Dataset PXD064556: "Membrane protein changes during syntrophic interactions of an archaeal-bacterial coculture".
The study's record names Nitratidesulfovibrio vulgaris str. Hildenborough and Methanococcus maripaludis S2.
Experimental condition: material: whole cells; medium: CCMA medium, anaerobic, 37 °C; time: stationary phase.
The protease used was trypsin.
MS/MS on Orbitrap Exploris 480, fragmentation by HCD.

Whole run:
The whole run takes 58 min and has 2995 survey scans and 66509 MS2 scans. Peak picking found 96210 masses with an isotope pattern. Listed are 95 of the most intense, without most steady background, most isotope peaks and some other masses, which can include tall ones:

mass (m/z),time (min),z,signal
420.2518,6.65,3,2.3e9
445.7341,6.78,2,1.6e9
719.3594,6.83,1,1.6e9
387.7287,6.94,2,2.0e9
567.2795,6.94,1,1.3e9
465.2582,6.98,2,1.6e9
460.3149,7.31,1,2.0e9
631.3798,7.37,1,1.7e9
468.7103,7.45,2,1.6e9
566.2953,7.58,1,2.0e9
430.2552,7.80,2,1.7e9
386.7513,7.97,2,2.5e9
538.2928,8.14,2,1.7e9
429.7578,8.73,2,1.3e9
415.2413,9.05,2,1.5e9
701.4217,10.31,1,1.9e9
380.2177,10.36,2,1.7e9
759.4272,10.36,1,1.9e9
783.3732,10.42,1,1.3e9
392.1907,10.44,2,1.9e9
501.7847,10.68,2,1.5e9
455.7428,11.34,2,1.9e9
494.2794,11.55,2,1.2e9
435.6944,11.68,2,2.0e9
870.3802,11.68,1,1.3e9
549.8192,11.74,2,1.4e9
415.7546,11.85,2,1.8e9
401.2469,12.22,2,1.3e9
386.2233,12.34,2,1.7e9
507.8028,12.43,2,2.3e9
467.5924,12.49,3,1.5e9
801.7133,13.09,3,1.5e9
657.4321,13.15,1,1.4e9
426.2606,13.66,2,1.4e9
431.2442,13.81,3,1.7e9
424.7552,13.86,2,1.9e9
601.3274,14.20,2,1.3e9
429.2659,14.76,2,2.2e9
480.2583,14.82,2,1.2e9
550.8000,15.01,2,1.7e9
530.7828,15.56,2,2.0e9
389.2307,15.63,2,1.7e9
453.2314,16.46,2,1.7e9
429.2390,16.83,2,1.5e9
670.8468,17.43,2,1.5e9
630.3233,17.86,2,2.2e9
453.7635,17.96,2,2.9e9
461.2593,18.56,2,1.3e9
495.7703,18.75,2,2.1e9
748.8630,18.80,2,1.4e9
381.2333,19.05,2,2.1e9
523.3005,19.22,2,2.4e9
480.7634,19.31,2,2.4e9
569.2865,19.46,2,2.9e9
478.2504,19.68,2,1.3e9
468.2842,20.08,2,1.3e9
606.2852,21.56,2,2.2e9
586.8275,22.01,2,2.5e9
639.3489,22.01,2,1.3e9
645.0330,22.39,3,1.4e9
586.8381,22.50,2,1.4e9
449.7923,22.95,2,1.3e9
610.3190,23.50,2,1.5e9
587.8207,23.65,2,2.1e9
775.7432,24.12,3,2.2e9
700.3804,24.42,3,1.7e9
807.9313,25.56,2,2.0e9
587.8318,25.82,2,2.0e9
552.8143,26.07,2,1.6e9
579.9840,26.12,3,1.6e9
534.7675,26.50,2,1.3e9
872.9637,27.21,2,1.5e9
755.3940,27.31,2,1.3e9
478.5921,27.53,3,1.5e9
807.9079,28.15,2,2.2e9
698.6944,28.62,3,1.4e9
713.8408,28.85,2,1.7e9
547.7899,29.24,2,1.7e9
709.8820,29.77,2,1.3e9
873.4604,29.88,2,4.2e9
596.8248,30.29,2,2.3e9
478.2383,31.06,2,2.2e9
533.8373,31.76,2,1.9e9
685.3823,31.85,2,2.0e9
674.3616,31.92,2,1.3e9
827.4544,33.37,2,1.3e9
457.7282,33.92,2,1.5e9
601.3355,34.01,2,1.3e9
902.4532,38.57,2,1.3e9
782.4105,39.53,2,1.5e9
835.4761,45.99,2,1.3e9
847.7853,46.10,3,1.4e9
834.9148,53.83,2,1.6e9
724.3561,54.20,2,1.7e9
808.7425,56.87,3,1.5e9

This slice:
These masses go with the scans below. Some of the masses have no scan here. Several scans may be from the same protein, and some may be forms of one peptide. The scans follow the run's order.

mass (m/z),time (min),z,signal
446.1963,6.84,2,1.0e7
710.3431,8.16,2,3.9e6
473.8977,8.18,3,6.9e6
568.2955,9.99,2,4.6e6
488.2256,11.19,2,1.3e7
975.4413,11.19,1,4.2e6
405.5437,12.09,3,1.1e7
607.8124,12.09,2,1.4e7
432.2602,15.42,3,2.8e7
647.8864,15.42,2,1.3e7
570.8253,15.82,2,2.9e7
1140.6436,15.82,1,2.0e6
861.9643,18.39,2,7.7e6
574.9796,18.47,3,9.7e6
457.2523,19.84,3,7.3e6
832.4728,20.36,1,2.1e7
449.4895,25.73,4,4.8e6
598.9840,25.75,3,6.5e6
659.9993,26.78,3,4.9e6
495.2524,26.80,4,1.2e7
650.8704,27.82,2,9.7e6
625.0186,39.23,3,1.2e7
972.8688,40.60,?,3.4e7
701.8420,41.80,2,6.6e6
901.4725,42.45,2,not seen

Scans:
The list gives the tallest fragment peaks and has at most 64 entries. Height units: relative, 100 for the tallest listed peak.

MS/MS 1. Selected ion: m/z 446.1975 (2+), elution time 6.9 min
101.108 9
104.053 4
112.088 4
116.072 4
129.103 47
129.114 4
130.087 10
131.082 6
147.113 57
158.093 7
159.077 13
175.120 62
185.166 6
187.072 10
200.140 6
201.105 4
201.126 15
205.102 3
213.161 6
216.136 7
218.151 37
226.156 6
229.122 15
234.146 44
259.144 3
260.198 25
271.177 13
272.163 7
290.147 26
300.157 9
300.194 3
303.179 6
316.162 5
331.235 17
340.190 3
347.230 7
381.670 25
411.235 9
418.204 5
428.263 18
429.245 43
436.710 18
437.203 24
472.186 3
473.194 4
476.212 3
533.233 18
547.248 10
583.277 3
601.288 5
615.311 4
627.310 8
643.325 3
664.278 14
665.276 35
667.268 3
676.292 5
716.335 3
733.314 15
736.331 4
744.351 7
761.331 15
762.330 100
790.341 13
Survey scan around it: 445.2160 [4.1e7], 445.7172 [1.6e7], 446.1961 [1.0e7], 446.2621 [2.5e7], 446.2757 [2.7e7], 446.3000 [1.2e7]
Peptide call: TGGEEDAGR
Assignment confidence: confident, 99%
From: Anthranilate synthase, component I (DVU_0465, Q72EV3, Nitratidesulfovibrio vulgaris)
Marked peaks: 175.120 y1; 303.179 y3; 418.204 y4; 547.248 y5; 676.292 y6; 733.314 y7; 790.341 y8; 159.077 b2; 158.093 y1-NH3; 131.082 a2; 112.088 immonium R-NH3; 129.114 immonium R
Probably mixed in: KPMGADDR, 2+, precursor 445.22. Ions: 226.156 b2; 290.147 y2; 476.212 y4; 533.233 y5; 664.278 y6; 761.331 y7

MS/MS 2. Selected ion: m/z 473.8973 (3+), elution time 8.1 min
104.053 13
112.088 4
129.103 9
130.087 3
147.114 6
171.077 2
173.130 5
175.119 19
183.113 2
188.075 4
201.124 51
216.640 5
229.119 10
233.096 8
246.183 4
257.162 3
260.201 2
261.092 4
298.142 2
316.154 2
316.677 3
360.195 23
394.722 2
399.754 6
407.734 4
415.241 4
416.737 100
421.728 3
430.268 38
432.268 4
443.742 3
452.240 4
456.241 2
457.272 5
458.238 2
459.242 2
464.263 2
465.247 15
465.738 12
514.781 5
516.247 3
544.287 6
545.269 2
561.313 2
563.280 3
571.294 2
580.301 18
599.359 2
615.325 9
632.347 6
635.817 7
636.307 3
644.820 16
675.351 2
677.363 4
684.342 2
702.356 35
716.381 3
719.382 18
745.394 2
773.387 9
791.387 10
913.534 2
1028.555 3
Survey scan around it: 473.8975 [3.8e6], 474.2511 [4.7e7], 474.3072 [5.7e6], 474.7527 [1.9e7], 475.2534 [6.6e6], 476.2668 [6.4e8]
Peptide call: MEMDDAKRPAGAK
Assignment confidence: confident, 99%
From: Anthranilate synthase, component I (DVU_0465, Q72EV3, Nitratidesulfovibrio vulgaris)
Marked peaks: 147.114 y1; 599.359 y6; 399.754 y8(2+); 913.534 y9; 457.272 y9(2+); 1028.555 y10; 514.781 y10(2+); 580.301 y11(2+); 644.820 y12(2+); 261.092 b2; 129.103 y1-H2O; 130.087 y1-NH3; 201.124 y2-NH3; 257.162 y3-H2O; 571.294 y11-H2O(2+); 635.817 y12-H2O(2+); 636.307 y12-NH3(2+); 233.096 a2; 104.053 immonium M; 112.088 immonium R-NH3
Probably mixed in: DISAETRR, 2+, precursor 474.25. Ions: 175.119 y1; 229.119 b2; 316.154 b3; 432.268 y3; 561.313 y4; 719.382 y6; 773.387 b7

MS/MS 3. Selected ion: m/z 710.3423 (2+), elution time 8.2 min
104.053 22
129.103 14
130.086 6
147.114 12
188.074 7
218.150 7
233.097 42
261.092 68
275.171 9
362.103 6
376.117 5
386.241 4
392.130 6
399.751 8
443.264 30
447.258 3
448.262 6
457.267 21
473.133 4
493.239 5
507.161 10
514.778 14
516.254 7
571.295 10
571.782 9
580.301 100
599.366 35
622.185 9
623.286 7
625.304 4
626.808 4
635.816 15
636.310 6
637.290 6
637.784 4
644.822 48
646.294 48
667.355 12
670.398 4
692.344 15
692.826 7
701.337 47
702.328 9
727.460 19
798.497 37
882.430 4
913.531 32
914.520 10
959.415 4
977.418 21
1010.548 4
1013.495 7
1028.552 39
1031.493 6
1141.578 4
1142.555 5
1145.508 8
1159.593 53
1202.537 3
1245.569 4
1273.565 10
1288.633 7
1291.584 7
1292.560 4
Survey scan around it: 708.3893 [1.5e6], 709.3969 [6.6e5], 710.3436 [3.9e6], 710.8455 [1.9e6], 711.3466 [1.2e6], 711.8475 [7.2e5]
The same neutral mass as scan 2, in a different charge state and at about the same time. The peaks in common include that scan's y6, y8(2+), y9, y9(2+), y10, y10(2+), y11(2+) and y12(2+).
Peptide call: MEMDDAKRPAGAK
Assignment confidence: confident, 99%
From: Anthranilate synthase, component I (DVU_0465, Q72EV3, Nitratidesulfovibrio vulgaris)
Marked peaks: 147.114 y1; 218.150 y2; 275.171 y3; 443.264 y5; 599.366 y6; 727.460 y7; 798.497 y8; 399.751 y8(2+); 913.531 y9; 457.267 y9(2+); 1028.552 y10; 514.778 y10(2+); 1159.593 y11; 580.301 y11(2+); 1288.633 y12; 644.822 y12(2+); 261.092 b2; 392.130 b3; 507.161 b4; 622.185 b5; 977.418 b8; 1145.508 b10; 1202.537 b11; 1273.565 b12; 637.290 b12(2+); 129.103 y1-H2O; 130.086 y1-NH3; 448.262 y9-H2O(2+); 1010.548 y10-H2O; 1141.578 y11-H2O; 1142.555 y11-NH3; 571.295 y11-H2O(2+); 571.782 y11-NH3(2+); 635.816 y12-H2O(2+); 636.310 y12-NH3(2+); 959.415 b8-H2O; 233.097 a2; 1245.569 a12; 701.337 p-H2O(2+); 362.103 MDD internal; 376.117 EMD internal; 104.053 immonium M

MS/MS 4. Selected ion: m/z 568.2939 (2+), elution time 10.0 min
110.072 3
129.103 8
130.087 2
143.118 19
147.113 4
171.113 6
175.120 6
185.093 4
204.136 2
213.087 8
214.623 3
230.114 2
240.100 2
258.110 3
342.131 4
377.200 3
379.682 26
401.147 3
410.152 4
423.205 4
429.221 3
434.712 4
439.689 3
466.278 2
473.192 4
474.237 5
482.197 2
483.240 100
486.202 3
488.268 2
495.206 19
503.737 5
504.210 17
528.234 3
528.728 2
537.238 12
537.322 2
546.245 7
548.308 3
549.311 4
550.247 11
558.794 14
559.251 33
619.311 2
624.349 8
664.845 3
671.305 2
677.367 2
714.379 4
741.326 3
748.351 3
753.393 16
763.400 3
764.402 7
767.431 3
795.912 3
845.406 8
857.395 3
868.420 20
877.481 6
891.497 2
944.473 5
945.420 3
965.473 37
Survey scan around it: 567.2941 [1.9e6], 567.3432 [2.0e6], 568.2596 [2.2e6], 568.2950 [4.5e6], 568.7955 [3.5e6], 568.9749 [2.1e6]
Peptide call: AVPDESAYKR
Assignment confidence: confident, 99%
From: Anthranilate synthase, component I (DVU_0465, Q72EV3, Nitratidesulfovibrio vulgaris)
Marked peaks: 175.120 y1; 466.278 y3; 537.322 y4; 624.349 y5; 753.393 y6; 377.200 y6(2+); 868.420 y7; 434.712 y7(2+); 965.473 y8; 483.240 y8(2+); 171.113 b2; 474.237 y8-H2O(2+); 143.118 a2; 185.093 PD-CO internal; 213.087 PD internal; 342.131 PDE internal
Probably mixed in: RRDSGADVPEEEVSR, 3+, precursor 567.95. Ions: 619.311 y5; 748.351 y6; 845.406 y7; 944.473 y8

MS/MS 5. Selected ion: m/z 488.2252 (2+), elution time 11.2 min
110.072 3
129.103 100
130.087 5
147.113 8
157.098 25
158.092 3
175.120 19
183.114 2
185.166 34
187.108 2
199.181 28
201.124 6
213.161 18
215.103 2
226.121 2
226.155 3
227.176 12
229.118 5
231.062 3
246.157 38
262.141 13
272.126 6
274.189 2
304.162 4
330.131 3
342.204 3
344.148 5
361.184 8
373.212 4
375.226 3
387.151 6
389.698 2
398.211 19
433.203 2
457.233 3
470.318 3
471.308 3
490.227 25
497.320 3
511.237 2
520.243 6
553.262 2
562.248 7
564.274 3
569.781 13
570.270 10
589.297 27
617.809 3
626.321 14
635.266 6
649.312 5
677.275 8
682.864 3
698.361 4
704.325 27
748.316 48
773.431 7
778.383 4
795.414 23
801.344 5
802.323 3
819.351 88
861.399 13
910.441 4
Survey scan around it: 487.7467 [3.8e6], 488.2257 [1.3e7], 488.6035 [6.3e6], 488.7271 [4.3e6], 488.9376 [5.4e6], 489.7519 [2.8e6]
Peptide call: GVDDVEDAR
Assignment confidence: confident, 99%
From: Anthranilate synthase, component I (DVU_0465, Q72EV3, Nitratidesulfovibrio vulgaris)
Marked peaks: 175.120 y1; 246.157 y2; 361.184 y3; 490.227 y4; 589.297 y5; 704.325 y6; 819.351 y7; 157.098 b2; 272.126 b3; 387.151 b4; 158.092 y1-NH3; 344.148 y6-NH3(2+); 801.344 y7-H2O; 802.323 y7-NH3; 129.103 a2; 187.108 VD-CO internal; 201.124 VE-CO internal; 215.103 VD internal; 229.118 VE internal; 231.062 DD internal; 330.131 VDD internal
Probably mixed in: VLIVEDPKGNHDK, 3+, precursor 488.60. Ions: 147.113 y1; 213.161 b2; 262.141 y2; 570.270 y5; 698.361 y6; 795.414 y7; 910.441 y8

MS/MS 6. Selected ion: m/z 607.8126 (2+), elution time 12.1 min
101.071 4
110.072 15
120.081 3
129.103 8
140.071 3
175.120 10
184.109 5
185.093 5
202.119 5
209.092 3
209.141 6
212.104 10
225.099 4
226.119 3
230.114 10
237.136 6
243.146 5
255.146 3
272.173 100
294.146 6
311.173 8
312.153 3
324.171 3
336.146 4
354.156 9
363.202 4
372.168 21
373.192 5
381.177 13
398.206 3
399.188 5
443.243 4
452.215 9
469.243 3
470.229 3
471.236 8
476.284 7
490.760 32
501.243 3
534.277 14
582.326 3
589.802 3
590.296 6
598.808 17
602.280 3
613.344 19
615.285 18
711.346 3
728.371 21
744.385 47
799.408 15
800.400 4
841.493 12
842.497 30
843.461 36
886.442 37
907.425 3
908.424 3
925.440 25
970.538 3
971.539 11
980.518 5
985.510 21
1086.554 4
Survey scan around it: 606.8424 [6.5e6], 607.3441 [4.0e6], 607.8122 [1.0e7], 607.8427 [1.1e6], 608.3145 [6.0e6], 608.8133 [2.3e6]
Peptide call: FSHVMHLTSR
Assignment confidence: confident, 99%
From: Anthranilate synthase, component I (DVU_0465, Q72EV3, Nitratidesulfovibrio vulgaris)
Marked peaks: 175.120 y1; 363.202 y3; 476.284 y4; 613.344 y5; 744.385 y6; 843.461 y7; 980.518 y8; 490.760 y8(2+); 534.277 y9(2+); 372.168 b3; 471.236 b4; 602.280 b5; 354.156 b3-H2O; 443.243 a4; 598.808 p-H2O(2+); 324.171 SHV internal; 110.072 immonium H; 120.081 immonium F
Probably mixed in: QTVSALNNDPR, 2+, precursor 607.81. Ions: 230.114 b2; 272.173 y2; 501.243 y4; 615.285 y5; 728.371 y6; 799.408 y7; 886.442 y8; 985.510 y9; 1086.554 y10

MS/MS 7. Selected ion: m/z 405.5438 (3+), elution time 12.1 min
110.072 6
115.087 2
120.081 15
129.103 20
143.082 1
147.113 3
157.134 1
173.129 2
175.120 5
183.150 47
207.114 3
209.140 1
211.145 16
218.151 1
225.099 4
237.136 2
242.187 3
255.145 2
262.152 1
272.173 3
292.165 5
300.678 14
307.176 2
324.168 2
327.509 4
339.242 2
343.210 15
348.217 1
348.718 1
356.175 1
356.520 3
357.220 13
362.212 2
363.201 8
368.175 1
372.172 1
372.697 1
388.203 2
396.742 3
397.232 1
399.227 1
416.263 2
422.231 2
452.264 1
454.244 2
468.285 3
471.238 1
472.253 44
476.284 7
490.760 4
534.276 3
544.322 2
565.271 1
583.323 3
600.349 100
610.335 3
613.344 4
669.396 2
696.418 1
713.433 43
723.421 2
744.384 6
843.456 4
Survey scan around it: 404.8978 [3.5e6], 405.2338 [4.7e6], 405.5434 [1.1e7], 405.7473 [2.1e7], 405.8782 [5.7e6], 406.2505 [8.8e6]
The same neutral mass as scan 6, in a different charge state and at about the same time. Shared peaks include scan 6's y1, y3, y4, y5, y6, y7, y8(2+) and y9(2+).
Peptide call: FSHVMHLTSR
Assignment confidence: confident, 99%
From: Anthranilate synthase, component I (DVU_0465, Q72EV3, Nitratidesulfovibrio vulgaris)
Marked peaks: 175.120 y1; 262.152 y2; 363.201 y3; 476.284 y4; 613.344 y5; 307.176 y5(2+); 744.384 y6; 372.697 y6(2+); 843.456 y7; 422.231 y7(2+); 490.760 y8(2+); 327.509 y8(3+); 534.276 y9(2+); 356.520 y9(3+); 372.172 b3; 471.238 b4; 207.114 a2; 110.072 immonium H; 120.081 immonium F

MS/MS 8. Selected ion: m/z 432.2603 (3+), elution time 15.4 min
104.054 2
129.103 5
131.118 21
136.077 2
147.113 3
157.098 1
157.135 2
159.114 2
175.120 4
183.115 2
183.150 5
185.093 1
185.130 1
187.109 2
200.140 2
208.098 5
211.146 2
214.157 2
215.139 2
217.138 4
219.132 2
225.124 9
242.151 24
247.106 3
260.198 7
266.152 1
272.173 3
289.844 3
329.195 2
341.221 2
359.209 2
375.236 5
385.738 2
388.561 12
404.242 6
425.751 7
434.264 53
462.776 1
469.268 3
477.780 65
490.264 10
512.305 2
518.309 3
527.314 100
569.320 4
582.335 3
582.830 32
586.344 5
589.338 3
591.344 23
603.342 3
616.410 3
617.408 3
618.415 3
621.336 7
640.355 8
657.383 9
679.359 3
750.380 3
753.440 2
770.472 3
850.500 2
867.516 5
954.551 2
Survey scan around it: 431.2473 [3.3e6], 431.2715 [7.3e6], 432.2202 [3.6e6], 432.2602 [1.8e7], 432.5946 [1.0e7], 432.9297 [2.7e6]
Peptide call: LQVSPIAGTRPR
Assignment confidence: confident, 99%
From: Anthranilate synthase, component I (DVU_0465, Q72EV3, Nitratidesulfovibrio vulgaris)
Marked peaks: 175.120 y1; 272.173 y2; 586.344 y5; 657.383 y6; 329.195 y6(2+); 770.472 y7; 385.738 y7(2+); 867.516 y8; 434.264 y8(2+); 954.551 y9; 477.780 y9(2+); 527.314 y10(2+); 591.344 y11(2+); 242.151 b2; 341.221 b3; 512.305 b10(2+); 569.320 y5-NH3; 640.355 y6-NH3; 753.440 y7-NH3; 850.500 y8-NH3; 425.751 y8-NH3(2+); 469.268 y9-NH3(2+); 518.309 y10-H2O(2+); 582.335 y11-H2O(2+); 582.830 y11-NH3(2+); 225.124 b2-NH3; 214.157 a2; 157.098 SP-CO internal; 157.135 IA-CO internal; 159.114 VS-CO internal; 183.150 PI-CO internal; 185.093 SP internal; 185.130 IA internal; 187.109 VS internal; 211.146 PI internal

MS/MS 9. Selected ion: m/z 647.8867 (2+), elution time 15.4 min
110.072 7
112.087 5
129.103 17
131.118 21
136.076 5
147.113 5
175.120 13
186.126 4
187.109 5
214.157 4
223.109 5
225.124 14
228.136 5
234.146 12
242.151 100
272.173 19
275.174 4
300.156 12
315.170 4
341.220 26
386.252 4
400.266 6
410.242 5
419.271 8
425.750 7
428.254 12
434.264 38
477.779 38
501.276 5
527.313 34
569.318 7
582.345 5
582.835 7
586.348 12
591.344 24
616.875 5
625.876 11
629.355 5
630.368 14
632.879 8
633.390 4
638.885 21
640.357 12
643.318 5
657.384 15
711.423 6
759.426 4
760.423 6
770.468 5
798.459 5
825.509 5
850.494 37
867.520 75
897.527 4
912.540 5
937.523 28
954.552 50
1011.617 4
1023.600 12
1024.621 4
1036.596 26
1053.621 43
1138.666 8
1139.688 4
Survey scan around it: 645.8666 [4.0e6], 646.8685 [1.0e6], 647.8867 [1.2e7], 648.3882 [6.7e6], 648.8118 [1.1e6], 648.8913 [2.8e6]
The same neutral mass as scan 8, at another charge and at about the same time. Shared peaks include that scan's y6, y7, y8, y8(2+), y9, y9(2+), y10(2+) and y11(2+).
Peptide call: LQVSPIAGTRPR
Assignment confidence: confident, 99%
From: Anthranilate synthase, component I (DVU_0465, Q72EV3, Nitratidesulfovibrio vulgaris)
Marked peaks: 175.120 y1; 272.173 y2; 586.348 y5; 657.384 y6; 770.468 y7; 867.520 y8; 434.264 y8(2+); 954.552 y9; 477.779 y9(2+); 1053.621 y10; 527.313 y10(2+); 591.344 y11(2+); 242.151 b2; 341.220 b3; 428.254 b4; 1023.600 b10; 569.318 y5-NH3; 640.357 y6-NH3; 850.494 y8-NH3; 425.750 y8-NH3(2+); 937.523 y9-NH3; 1036.596 y10-NH3; 582.835 y11-NH3(2+); 225.124 b2-NH3; 410.242 b4-H2O; 214.157 a2; 638.885 p-H2O(2+); 187.109 VS internal; 228.136 QV internal; 315.170 QVS internal; 112.087 immonium R-NH3

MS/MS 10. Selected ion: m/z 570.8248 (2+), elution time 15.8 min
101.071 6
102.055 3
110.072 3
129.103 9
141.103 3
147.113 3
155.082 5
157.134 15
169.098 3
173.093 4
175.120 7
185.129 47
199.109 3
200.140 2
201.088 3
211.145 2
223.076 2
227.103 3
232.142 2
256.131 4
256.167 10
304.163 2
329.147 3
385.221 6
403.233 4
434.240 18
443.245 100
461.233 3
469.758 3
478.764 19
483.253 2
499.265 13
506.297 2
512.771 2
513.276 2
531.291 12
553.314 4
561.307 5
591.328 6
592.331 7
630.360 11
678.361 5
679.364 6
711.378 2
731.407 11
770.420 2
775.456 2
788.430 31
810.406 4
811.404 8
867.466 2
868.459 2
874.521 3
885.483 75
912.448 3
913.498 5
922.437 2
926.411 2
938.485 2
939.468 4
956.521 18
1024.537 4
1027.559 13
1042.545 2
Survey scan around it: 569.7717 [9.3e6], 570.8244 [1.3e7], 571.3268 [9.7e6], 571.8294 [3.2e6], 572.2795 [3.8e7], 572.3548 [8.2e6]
Peptide call: IAAPGTVQVER
Assignment confidence: confident, 99%
From: Anthranilate synthase, component I (DVU_0465, Q72EV3, Nitratidesulfovibrio vulgaris)
Marked peaks: 175.120 y1; 304.163 y2; 403.233 y3; 531.291 y4; 630.360 y5; 731.407 y6; 788.430 y7; 885.483 y8; 443.245 y8(2+); 956.521 y9; 478.764 y9(2+); 1027.559 y10; 185.129 b2; 256.167 b3; 385.221 y3-H2O; 513.276 y4-H2O; 770.420 y7-H2O; 867.466 y8-H2O; 868.459 y8-NH3; 434.240 y8-H2O(2+); 469.758 y9-H2O(2+); 157.134 a2; 141.103 AP-CO internal; 155.082 PG internal; 169.098 AP internal; 256.131 PGT internal; 101.071 immonium Q; 102.055 immonium E

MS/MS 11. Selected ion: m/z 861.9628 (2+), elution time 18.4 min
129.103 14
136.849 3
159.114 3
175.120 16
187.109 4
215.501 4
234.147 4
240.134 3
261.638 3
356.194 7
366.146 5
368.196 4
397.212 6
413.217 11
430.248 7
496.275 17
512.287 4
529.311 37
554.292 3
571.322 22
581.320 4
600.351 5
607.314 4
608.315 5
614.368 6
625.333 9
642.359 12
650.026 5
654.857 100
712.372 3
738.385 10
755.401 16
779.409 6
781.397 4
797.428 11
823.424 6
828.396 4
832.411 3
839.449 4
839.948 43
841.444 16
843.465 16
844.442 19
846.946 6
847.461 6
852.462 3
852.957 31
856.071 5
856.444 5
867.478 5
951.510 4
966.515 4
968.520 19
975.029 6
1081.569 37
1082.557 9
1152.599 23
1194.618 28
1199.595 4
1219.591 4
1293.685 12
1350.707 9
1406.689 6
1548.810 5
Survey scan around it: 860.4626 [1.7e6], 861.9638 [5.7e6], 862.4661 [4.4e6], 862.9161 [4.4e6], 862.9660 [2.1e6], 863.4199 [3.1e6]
Peptide call: SVLDRAPQTPEVGPTR
Assignment confidence: confident, 99%
From: Anthranilate synthase, component I (DVU_0465, Q72EV3, Nitratidesulfovibrio vulgaris)
Marked peaks: 175.120 y1; 529.311 y5; 755.401 y7; 1081.569 y10; 1152.599 y11; 654.857 y12(2+); 712.372 y13(2+); 187.109 b2; 571.322 b5; 642.359 b6; 867.478 b8; 968.520 b9; 1194.618 b11; 1293.685 b12; 1350.707 b13; 1548.810 b15; 356.194 y3-NH3; 413.217 y4-NH3; 512.287 y5-NH3; 738.385 y7-NH3; 397.212 b4-H2O; 554.292 b5-NH3; 625.333 b6-NH3; 159.114 a2; 614.368 a6; 852.957 p-H2O(2+)

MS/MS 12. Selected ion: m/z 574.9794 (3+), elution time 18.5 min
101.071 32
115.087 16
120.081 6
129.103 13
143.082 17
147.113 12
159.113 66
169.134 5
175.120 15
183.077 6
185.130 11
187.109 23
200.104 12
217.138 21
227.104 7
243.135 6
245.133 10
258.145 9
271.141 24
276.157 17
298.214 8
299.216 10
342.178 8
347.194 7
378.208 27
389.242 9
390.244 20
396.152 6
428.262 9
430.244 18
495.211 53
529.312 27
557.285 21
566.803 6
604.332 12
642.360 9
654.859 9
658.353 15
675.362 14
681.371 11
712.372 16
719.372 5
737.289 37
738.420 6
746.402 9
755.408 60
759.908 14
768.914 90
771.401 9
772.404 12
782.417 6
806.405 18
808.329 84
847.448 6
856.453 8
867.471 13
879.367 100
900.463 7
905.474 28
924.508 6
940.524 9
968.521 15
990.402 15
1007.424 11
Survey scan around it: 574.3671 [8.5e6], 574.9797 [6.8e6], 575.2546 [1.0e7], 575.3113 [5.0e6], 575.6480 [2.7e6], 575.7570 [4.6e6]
Same neutral mass as scan 11, in a different charge state and at about the same time. Shared peaks include scan 11's b6, b8, b9, y1, y5, y7, y12(2+) and y13(2+).
Peptide call: SVLDRAPQTPEVGPTR
Assignment confidence: confident, 99%
From: Anthranilate synthase, component I (DVU_0465, Q72EV3, Nitratidesulfovibrio vulgaris)
Marked peaks: 175.120 y1; 430.244 y4; 529.312 y5; 658.353 y6; 755.408 y7; 378.208 y7(2+); 856.453 y8; 654.859 y12(2+); 712.372 y13(2+); 768.914 y14(2+); 187.109 b2; 642.360 b6; 867.471 b8; 968.521 b9; 759.908 y14-H2O(2+); 159.113 a2; 940.524 a9; 101.071 immonium Q

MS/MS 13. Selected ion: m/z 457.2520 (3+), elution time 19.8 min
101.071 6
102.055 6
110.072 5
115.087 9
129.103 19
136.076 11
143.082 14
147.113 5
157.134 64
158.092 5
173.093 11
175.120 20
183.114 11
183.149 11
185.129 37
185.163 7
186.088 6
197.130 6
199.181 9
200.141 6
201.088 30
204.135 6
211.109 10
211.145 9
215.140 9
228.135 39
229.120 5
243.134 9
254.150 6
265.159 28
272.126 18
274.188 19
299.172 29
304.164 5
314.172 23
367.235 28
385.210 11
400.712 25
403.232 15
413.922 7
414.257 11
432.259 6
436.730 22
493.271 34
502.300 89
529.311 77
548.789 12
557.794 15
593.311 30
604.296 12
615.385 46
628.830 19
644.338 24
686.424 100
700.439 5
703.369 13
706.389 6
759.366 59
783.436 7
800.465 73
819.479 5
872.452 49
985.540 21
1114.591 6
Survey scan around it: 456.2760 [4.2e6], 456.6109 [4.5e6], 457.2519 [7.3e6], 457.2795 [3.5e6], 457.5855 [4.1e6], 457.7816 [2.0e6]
Peptide call: LAAELLDDPKER
Assignment confidence: confident, 99%
From: Anthranilate synthase, component I (DVU_0465, Q72EV3, Nitratidesulfovibrio vulgaris)
Marked peaks: 175.120 y1; 304.164 y2; 432.259 y3; 529.311 y4; 265.159 y4(2+); 644.338 y5; 759.366 y6; 872.452 y7; 436.730 y7(2+); 985.540 y8; 493.271 y8(2+); 557.794 y9(2+); 593.311 y10(2+); 628.830 y11(2+); 185.129 b2; 385.210 b4; 158.092 y1-NH3; 548.789 y9-H2O(2+); 157.134 a2; 115.087 AA-CO internal; 143.082 AA internal; 173.093 AE-CO internal; 201.088 AE internal; 215.140 EL-CO internal; 229.120 LD internal; 243.134 EL internal; 272.126 AAE internal; 314.172 AEL internal; 102.055 immonium E

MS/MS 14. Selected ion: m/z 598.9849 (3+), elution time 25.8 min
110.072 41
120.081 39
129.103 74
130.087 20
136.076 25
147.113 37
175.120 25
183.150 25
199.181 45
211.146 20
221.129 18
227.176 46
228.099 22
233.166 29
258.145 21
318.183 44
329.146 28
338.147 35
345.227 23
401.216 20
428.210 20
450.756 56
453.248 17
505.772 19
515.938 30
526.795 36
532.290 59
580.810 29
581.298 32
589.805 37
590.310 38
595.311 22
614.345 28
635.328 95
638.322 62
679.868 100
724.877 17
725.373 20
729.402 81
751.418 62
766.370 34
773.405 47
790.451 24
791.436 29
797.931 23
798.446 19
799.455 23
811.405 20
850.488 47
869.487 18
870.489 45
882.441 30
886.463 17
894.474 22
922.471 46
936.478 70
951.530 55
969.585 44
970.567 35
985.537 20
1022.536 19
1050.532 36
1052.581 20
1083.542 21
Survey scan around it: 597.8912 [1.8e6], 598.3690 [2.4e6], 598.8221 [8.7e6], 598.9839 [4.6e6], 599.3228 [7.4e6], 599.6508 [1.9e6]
Peptide call: AEHVMLVDLGRNDLGR
Assignment confidence: fairly confident, 90%
From: Anthranilate synthase, component I (DVU_0465, Q72EV3, Nitratidesulfovibrio vulgaris)
Marked peaks: 175.120 y1; 345.227 y3; 450.756 y8(2+); 614.345 y11(2+); 679.868 y12(2+); 729.402 y13(2+); 797.931 y14(2+); 532.290 y14(3+); 338.147 b3; 773.405 b14-H2O(2+); 110.072 immonium H
Probably mixed in: IFGLMPHPER, 2+, precursor 598.82. Ions: 318.183 b3; 401.216 y3; 635.328 y5; 766.370 y6; 936.478 y8; 1083.542 y9

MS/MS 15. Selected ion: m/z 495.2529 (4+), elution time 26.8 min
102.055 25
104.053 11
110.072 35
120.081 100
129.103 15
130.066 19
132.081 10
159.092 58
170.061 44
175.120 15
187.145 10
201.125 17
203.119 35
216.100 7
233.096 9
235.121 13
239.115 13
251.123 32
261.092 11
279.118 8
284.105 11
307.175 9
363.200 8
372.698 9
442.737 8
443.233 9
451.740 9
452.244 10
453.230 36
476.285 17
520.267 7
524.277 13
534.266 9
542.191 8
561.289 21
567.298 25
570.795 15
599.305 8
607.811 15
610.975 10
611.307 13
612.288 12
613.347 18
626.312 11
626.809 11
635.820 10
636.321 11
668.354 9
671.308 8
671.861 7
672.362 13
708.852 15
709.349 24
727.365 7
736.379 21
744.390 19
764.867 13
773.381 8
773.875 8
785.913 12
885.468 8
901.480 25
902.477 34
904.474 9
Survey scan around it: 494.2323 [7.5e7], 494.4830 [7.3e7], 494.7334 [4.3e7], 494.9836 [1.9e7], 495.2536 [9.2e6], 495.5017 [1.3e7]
Against scan 6, this peptide measures about 763.37 Da heavier. Recurring here: scan 6's y1, y3, y4, y5, y6 and y9(2+).
Peptide call: FMEVEKFSHVMHLTSR
Assignment confidence: confident, 99%
From: Anthranilate synthase, component I (DVU_0465, Q72EV3, Nitratidesulfovibrio vulgaris)
Marked peaks: 175.120 y1; 363.200 y3; 476.285 y4; 613.347 y5; 307.175 y5(2+); 744.390 y6; 372.698 y6(2+); 534.266 y9(2+); 607.811 y10(2+); 671.861 y11(2+); 736.379 y12(2+); 785.913 y13(2+); 524.277 y13(3+); 567.298 y14(3+); 610.975 y15(3+); 279.118 b2; 727.365 y6-NH3; 599.305 y10-NH3(2+); 251.123 a2; 102.055 immonium E; 104.053 immonium M; 110.072 immonium H; 120.081 immonium F; 611.307 y15(3+) isotope

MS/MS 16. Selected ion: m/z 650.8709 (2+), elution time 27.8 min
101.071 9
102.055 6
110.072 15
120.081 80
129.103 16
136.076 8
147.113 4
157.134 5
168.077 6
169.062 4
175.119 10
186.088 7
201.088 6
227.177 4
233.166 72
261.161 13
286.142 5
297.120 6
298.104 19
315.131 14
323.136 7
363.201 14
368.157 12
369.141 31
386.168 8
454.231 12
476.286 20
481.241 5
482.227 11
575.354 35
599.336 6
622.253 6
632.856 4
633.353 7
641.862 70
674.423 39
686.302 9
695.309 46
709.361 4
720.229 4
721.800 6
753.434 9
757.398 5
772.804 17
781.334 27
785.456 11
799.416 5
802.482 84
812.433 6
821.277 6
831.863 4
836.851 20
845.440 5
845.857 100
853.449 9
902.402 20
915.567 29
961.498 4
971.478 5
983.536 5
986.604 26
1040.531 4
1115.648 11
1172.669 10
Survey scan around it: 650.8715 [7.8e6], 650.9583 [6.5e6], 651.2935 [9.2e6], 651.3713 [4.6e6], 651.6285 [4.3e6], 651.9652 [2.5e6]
Peptide call: QGEAIQVVLSTR
Assignment confidence: confident, 99%
From: Anthranilate synthase, component I (DVU_0465, Q72EV3, Nitratidesulfovibrio vulgaris)
Marked peaks: 175.119 y1; 363.201 y3; 476.286 y4; 575.354 y5; 674.423 y6; 802.482 y7; 915.567 y8; 986.604 y9; 1115.648 y10; 1172.669 y11; 186.088 b2; 315.131 b3; 386.168 b4; 785.456 y7-NH3; 168.077 b2-H2O; 169.062 b2-NH3; 297.120 b3-H2O; 298.104 b3-NH3; 368.157 b4-H2O; 369.141 b4-NH3; 481.241 b5-H2O; 482.227 b5-NH3; 709.361 b7-NH3; 101.071 a1; 641.862 p-H2O(2+); 201.088 EA internal; 102.055 immonium E

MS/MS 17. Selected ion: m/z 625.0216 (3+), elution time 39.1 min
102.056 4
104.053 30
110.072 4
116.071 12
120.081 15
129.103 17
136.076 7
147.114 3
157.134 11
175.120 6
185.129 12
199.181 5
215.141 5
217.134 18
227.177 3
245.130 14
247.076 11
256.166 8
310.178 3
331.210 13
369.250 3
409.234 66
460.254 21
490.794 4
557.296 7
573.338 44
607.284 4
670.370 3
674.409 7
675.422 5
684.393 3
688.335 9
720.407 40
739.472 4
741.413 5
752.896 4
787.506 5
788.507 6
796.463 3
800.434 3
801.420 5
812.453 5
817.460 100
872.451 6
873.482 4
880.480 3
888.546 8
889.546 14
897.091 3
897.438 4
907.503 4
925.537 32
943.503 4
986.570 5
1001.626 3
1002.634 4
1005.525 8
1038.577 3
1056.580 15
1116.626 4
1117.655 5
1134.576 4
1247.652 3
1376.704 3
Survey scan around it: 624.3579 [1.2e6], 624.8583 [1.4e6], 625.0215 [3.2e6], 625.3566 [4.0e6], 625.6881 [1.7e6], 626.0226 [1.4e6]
Peptide call: LAALKELEGMPFIEGVR
Assignment confidence: fairly confident, 90%
From: Anthranilate synthase, component I (DVU_0465, Q72EV3, Nitratidesulfovibrio vulgaris)
Marked peaks: 175.120 y1; 331.210 y3; 460.254 y4; 573.338 y5; 720.407 y6; 817.460 y7; 409.234 y7(2+); 1005.525 y9; 1134.576 y10; 1247.652 y11; 1376.704 y12; 752.896 y13(2+); 880.480 y16(2+); 185.129 b2; 256.166 b3; 369.250 b4; 739.472 b7; 925.537 b9; 1056.580 b10; 800.434 b15(2+); 1038.577 b10-H2O; 157.134 a2; 217.134 PF-CO internal; 245.130 PF internal; 102.056 immonium E; 104.053 immonium M; 120.081 immonium F

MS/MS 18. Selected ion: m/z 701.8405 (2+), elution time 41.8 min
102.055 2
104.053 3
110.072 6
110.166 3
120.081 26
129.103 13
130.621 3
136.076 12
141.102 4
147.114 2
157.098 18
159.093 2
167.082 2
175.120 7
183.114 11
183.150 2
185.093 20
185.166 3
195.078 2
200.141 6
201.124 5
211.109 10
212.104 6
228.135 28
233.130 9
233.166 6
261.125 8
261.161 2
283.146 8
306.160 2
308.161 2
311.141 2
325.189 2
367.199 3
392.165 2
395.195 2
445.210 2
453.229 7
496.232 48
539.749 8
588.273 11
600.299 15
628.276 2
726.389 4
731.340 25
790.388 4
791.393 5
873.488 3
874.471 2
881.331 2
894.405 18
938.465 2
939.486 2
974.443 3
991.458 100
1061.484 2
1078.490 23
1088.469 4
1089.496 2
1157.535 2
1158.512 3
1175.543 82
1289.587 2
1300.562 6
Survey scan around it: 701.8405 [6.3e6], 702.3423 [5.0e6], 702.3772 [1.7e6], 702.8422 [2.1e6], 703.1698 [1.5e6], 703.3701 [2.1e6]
Peptide call: INPSPYMFFMR
Assignment confidence: confident, 99%
From: Anthranilate synthase, component I (DVU_0465, Q72EV3, Nitratidesulfovibrio vulgaris)
Marked peaks: 175.120 y1; 306.160 y2; 453.229 y3; 600.299 y4; 731.340 y5; 894.405 y6; 991.458 y7; 496.232 y7(2+); 1078.490 y8; 539.749 y8(2+); 1175.543 y9; 588.273 y9(2+); 1289.587 y10; 228.135 b2; 325.189 b3; 1157.535 y9-H2O; 1158.512 y9-NH3; 211.109 b2-NH3; 308.161 b3-NH3; 395.195 b4-NH3; 200.141 a2; 157.098 PS-CO internal; 167.082 PS-H2O internal; 185.093 PS internal; 212.104 NP internal; 233.130 PY-CO internal; 261.125 PY internal; 392.165 PYM internal; 445.210 PSPY internal; 104.053 immonium M; 120.081 immonium F; 136.076 immonium Y

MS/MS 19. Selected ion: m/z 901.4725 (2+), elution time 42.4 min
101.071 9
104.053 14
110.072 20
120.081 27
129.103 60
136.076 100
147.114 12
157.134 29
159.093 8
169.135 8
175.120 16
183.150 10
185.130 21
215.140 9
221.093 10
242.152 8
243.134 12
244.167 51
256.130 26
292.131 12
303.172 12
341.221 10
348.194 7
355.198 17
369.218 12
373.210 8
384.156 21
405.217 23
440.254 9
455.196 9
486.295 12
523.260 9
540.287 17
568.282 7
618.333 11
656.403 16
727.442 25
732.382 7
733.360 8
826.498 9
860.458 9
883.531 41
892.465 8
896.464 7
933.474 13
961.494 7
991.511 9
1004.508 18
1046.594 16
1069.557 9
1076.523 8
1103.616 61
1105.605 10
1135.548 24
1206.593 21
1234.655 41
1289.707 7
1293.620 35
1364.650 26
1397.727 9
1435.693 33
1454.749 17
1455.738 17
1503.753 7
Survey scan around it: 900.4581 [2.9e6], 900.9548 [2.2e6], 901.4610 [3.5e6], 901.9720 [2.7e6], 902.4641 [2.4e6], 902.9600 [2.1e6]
Peptide call: ALYGYMGYGVAGLLEPK
Assignment confidence: confident, 99%
From: Anthranilate synthase, component I (DVU_0465, Q72EV3, Nitratidesulfovibrio vulgaris)
Marked peaks: 147.114 y1; 244.167 y2; 373.210 y3; 486.295 y4; 656.403 y6; 727.442 y7; 883.531 y9; 1046.594 y10; 1103.616 y11; 1234.655 y12; 1397.727 y13; 1454.749 y14; 185.130 b2; 348.194 b3; 405.217 b4; 568.282 b5; 129.103 y1-H2O; 355.198 y3-H2O; 157.134 a2; 540.287 a5; 892.465 p-H2O(2+); 215.140 LE-CO internal; 221.093 YG internal; 242.152 AGL internal; 243.134 LE internal; 341.221 VAGL internal; 384.156 YGY internal; 104.053 immonium M; 136.076 immonium Y
Probably mixed in: SPAIAASAMATVDELSGGR, 2+, precursor 902.45. Ions: 175.120 y1; 256.130 b3; 369.218 b4; 440.254 b5; 933.474 y9; 1004.508 y10; 1135.548 y11; 1206.593 y12; 1293.620 y13; 1364.650 y14; 1435.693 y15

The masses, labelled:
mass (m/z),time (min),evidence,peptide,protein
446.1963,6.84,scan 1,TGGEEDAGR,"Anthranilate synthase, component I (Q72EV3)"
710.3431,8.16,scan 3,MEMDDAKRPAGAK,"Anthranilate synthase, component I (Q72EV3)"
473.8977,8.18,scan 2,MEMDDAKRPAGAK,"Anthranilate synthase, component I (Q72EV3)"
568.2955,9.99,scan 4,AVPDESAYKR,"Anthranilate synthase, component I (Q72EV3)"
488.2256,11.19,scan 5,GVDDVEDAR,"Anthranilate synthase, component I (Q72EV3)"
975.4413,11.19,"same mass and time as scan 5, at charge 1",GVDDVEDAR,"Anthranilate synthase, component I (Q72EV3)"
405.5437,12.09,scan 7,FSHVMHLTSR,"Anthranilate synthase, component I (Q72EV3)"
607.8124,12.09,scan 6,FSHVMHLTSR,"Anthranilate synthase, component I (Q72EV3)"
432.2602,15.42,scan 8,LQVSPIAGTRPR,"Anthranilate synthase, component I (Q72EV3)"
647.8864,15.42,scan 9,LQVSPIAGTRPR,"Anthranilate synthase, component I (Q72EV3)"
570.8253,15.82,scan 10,IAAPGTVQVER,"Anthranilate synthase, component I (Q72EV3)"
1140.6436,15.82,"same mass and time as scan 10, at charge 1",IAAPGTVQVER,"Anthranilate synthase, component I (Q72EV3)"
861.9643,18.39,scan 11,SVLDRAPQTPEVGPTR,"Anthranilate synthase, component I (Q72EV3)"
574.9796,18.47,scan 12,SVLDRAPQTPEVGPTR,"Anthranilate synthase, component I (Q72EV3)"
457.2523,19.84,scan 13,LAAELLDDPKER,"Anthranilate synthase, component I (Q72EV3)"
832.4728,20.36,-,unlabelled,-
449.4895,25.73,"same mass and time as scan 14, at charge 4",AEHVMLVDLGRNDLGR,"Anthranilate synthase, component I (Q72EV3)"
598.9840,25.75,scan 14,AEHVMLVDLGRNDLGR,"Anthranilate synthase, component I (Q72EV3)"
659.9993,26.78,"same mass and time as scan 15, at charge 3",FMEVEKFSHVMHLTSR,"Anthranilate synthase, component I (Q72EV3)"
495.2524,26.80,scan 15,FMEVEKFSHVMHLTSR,"Anthranilate synthase, component I (Q72EV3)"
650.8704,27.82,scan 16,QGEAIQVVLSTR,"Anthranilate synthase, component I (Q72EV3)"
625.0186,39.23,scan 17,LAALKELEGMPFIEGVR,"Anthranilate synthase, component I (Q72EV3)"
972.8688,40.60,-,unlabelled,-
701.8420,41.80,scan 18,INPSPYMFFMR,"Anthranilate synthase, component I (Q72EV3)"
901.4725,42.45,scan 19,ALYGYMGYGVAGLLEPK,"Anthranilate synthase, component I (Q72EV3)"

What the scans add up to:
- Scans 1, 2, 3, 4, 5, 6, 7, 8, 9, 10, 11, 12, 13, 14, 15, 16, 17, 18 and 19: 15 peptides of Anthranilate synthase, component I (DVU_0465, Q72EV3, Nitratidesulfovibrio vulgaris). These scans cover residues 1-13, 16-24, 137-153, 176-192, 238-263, 274-285, 304-314 and 336-411 of its 532 residues.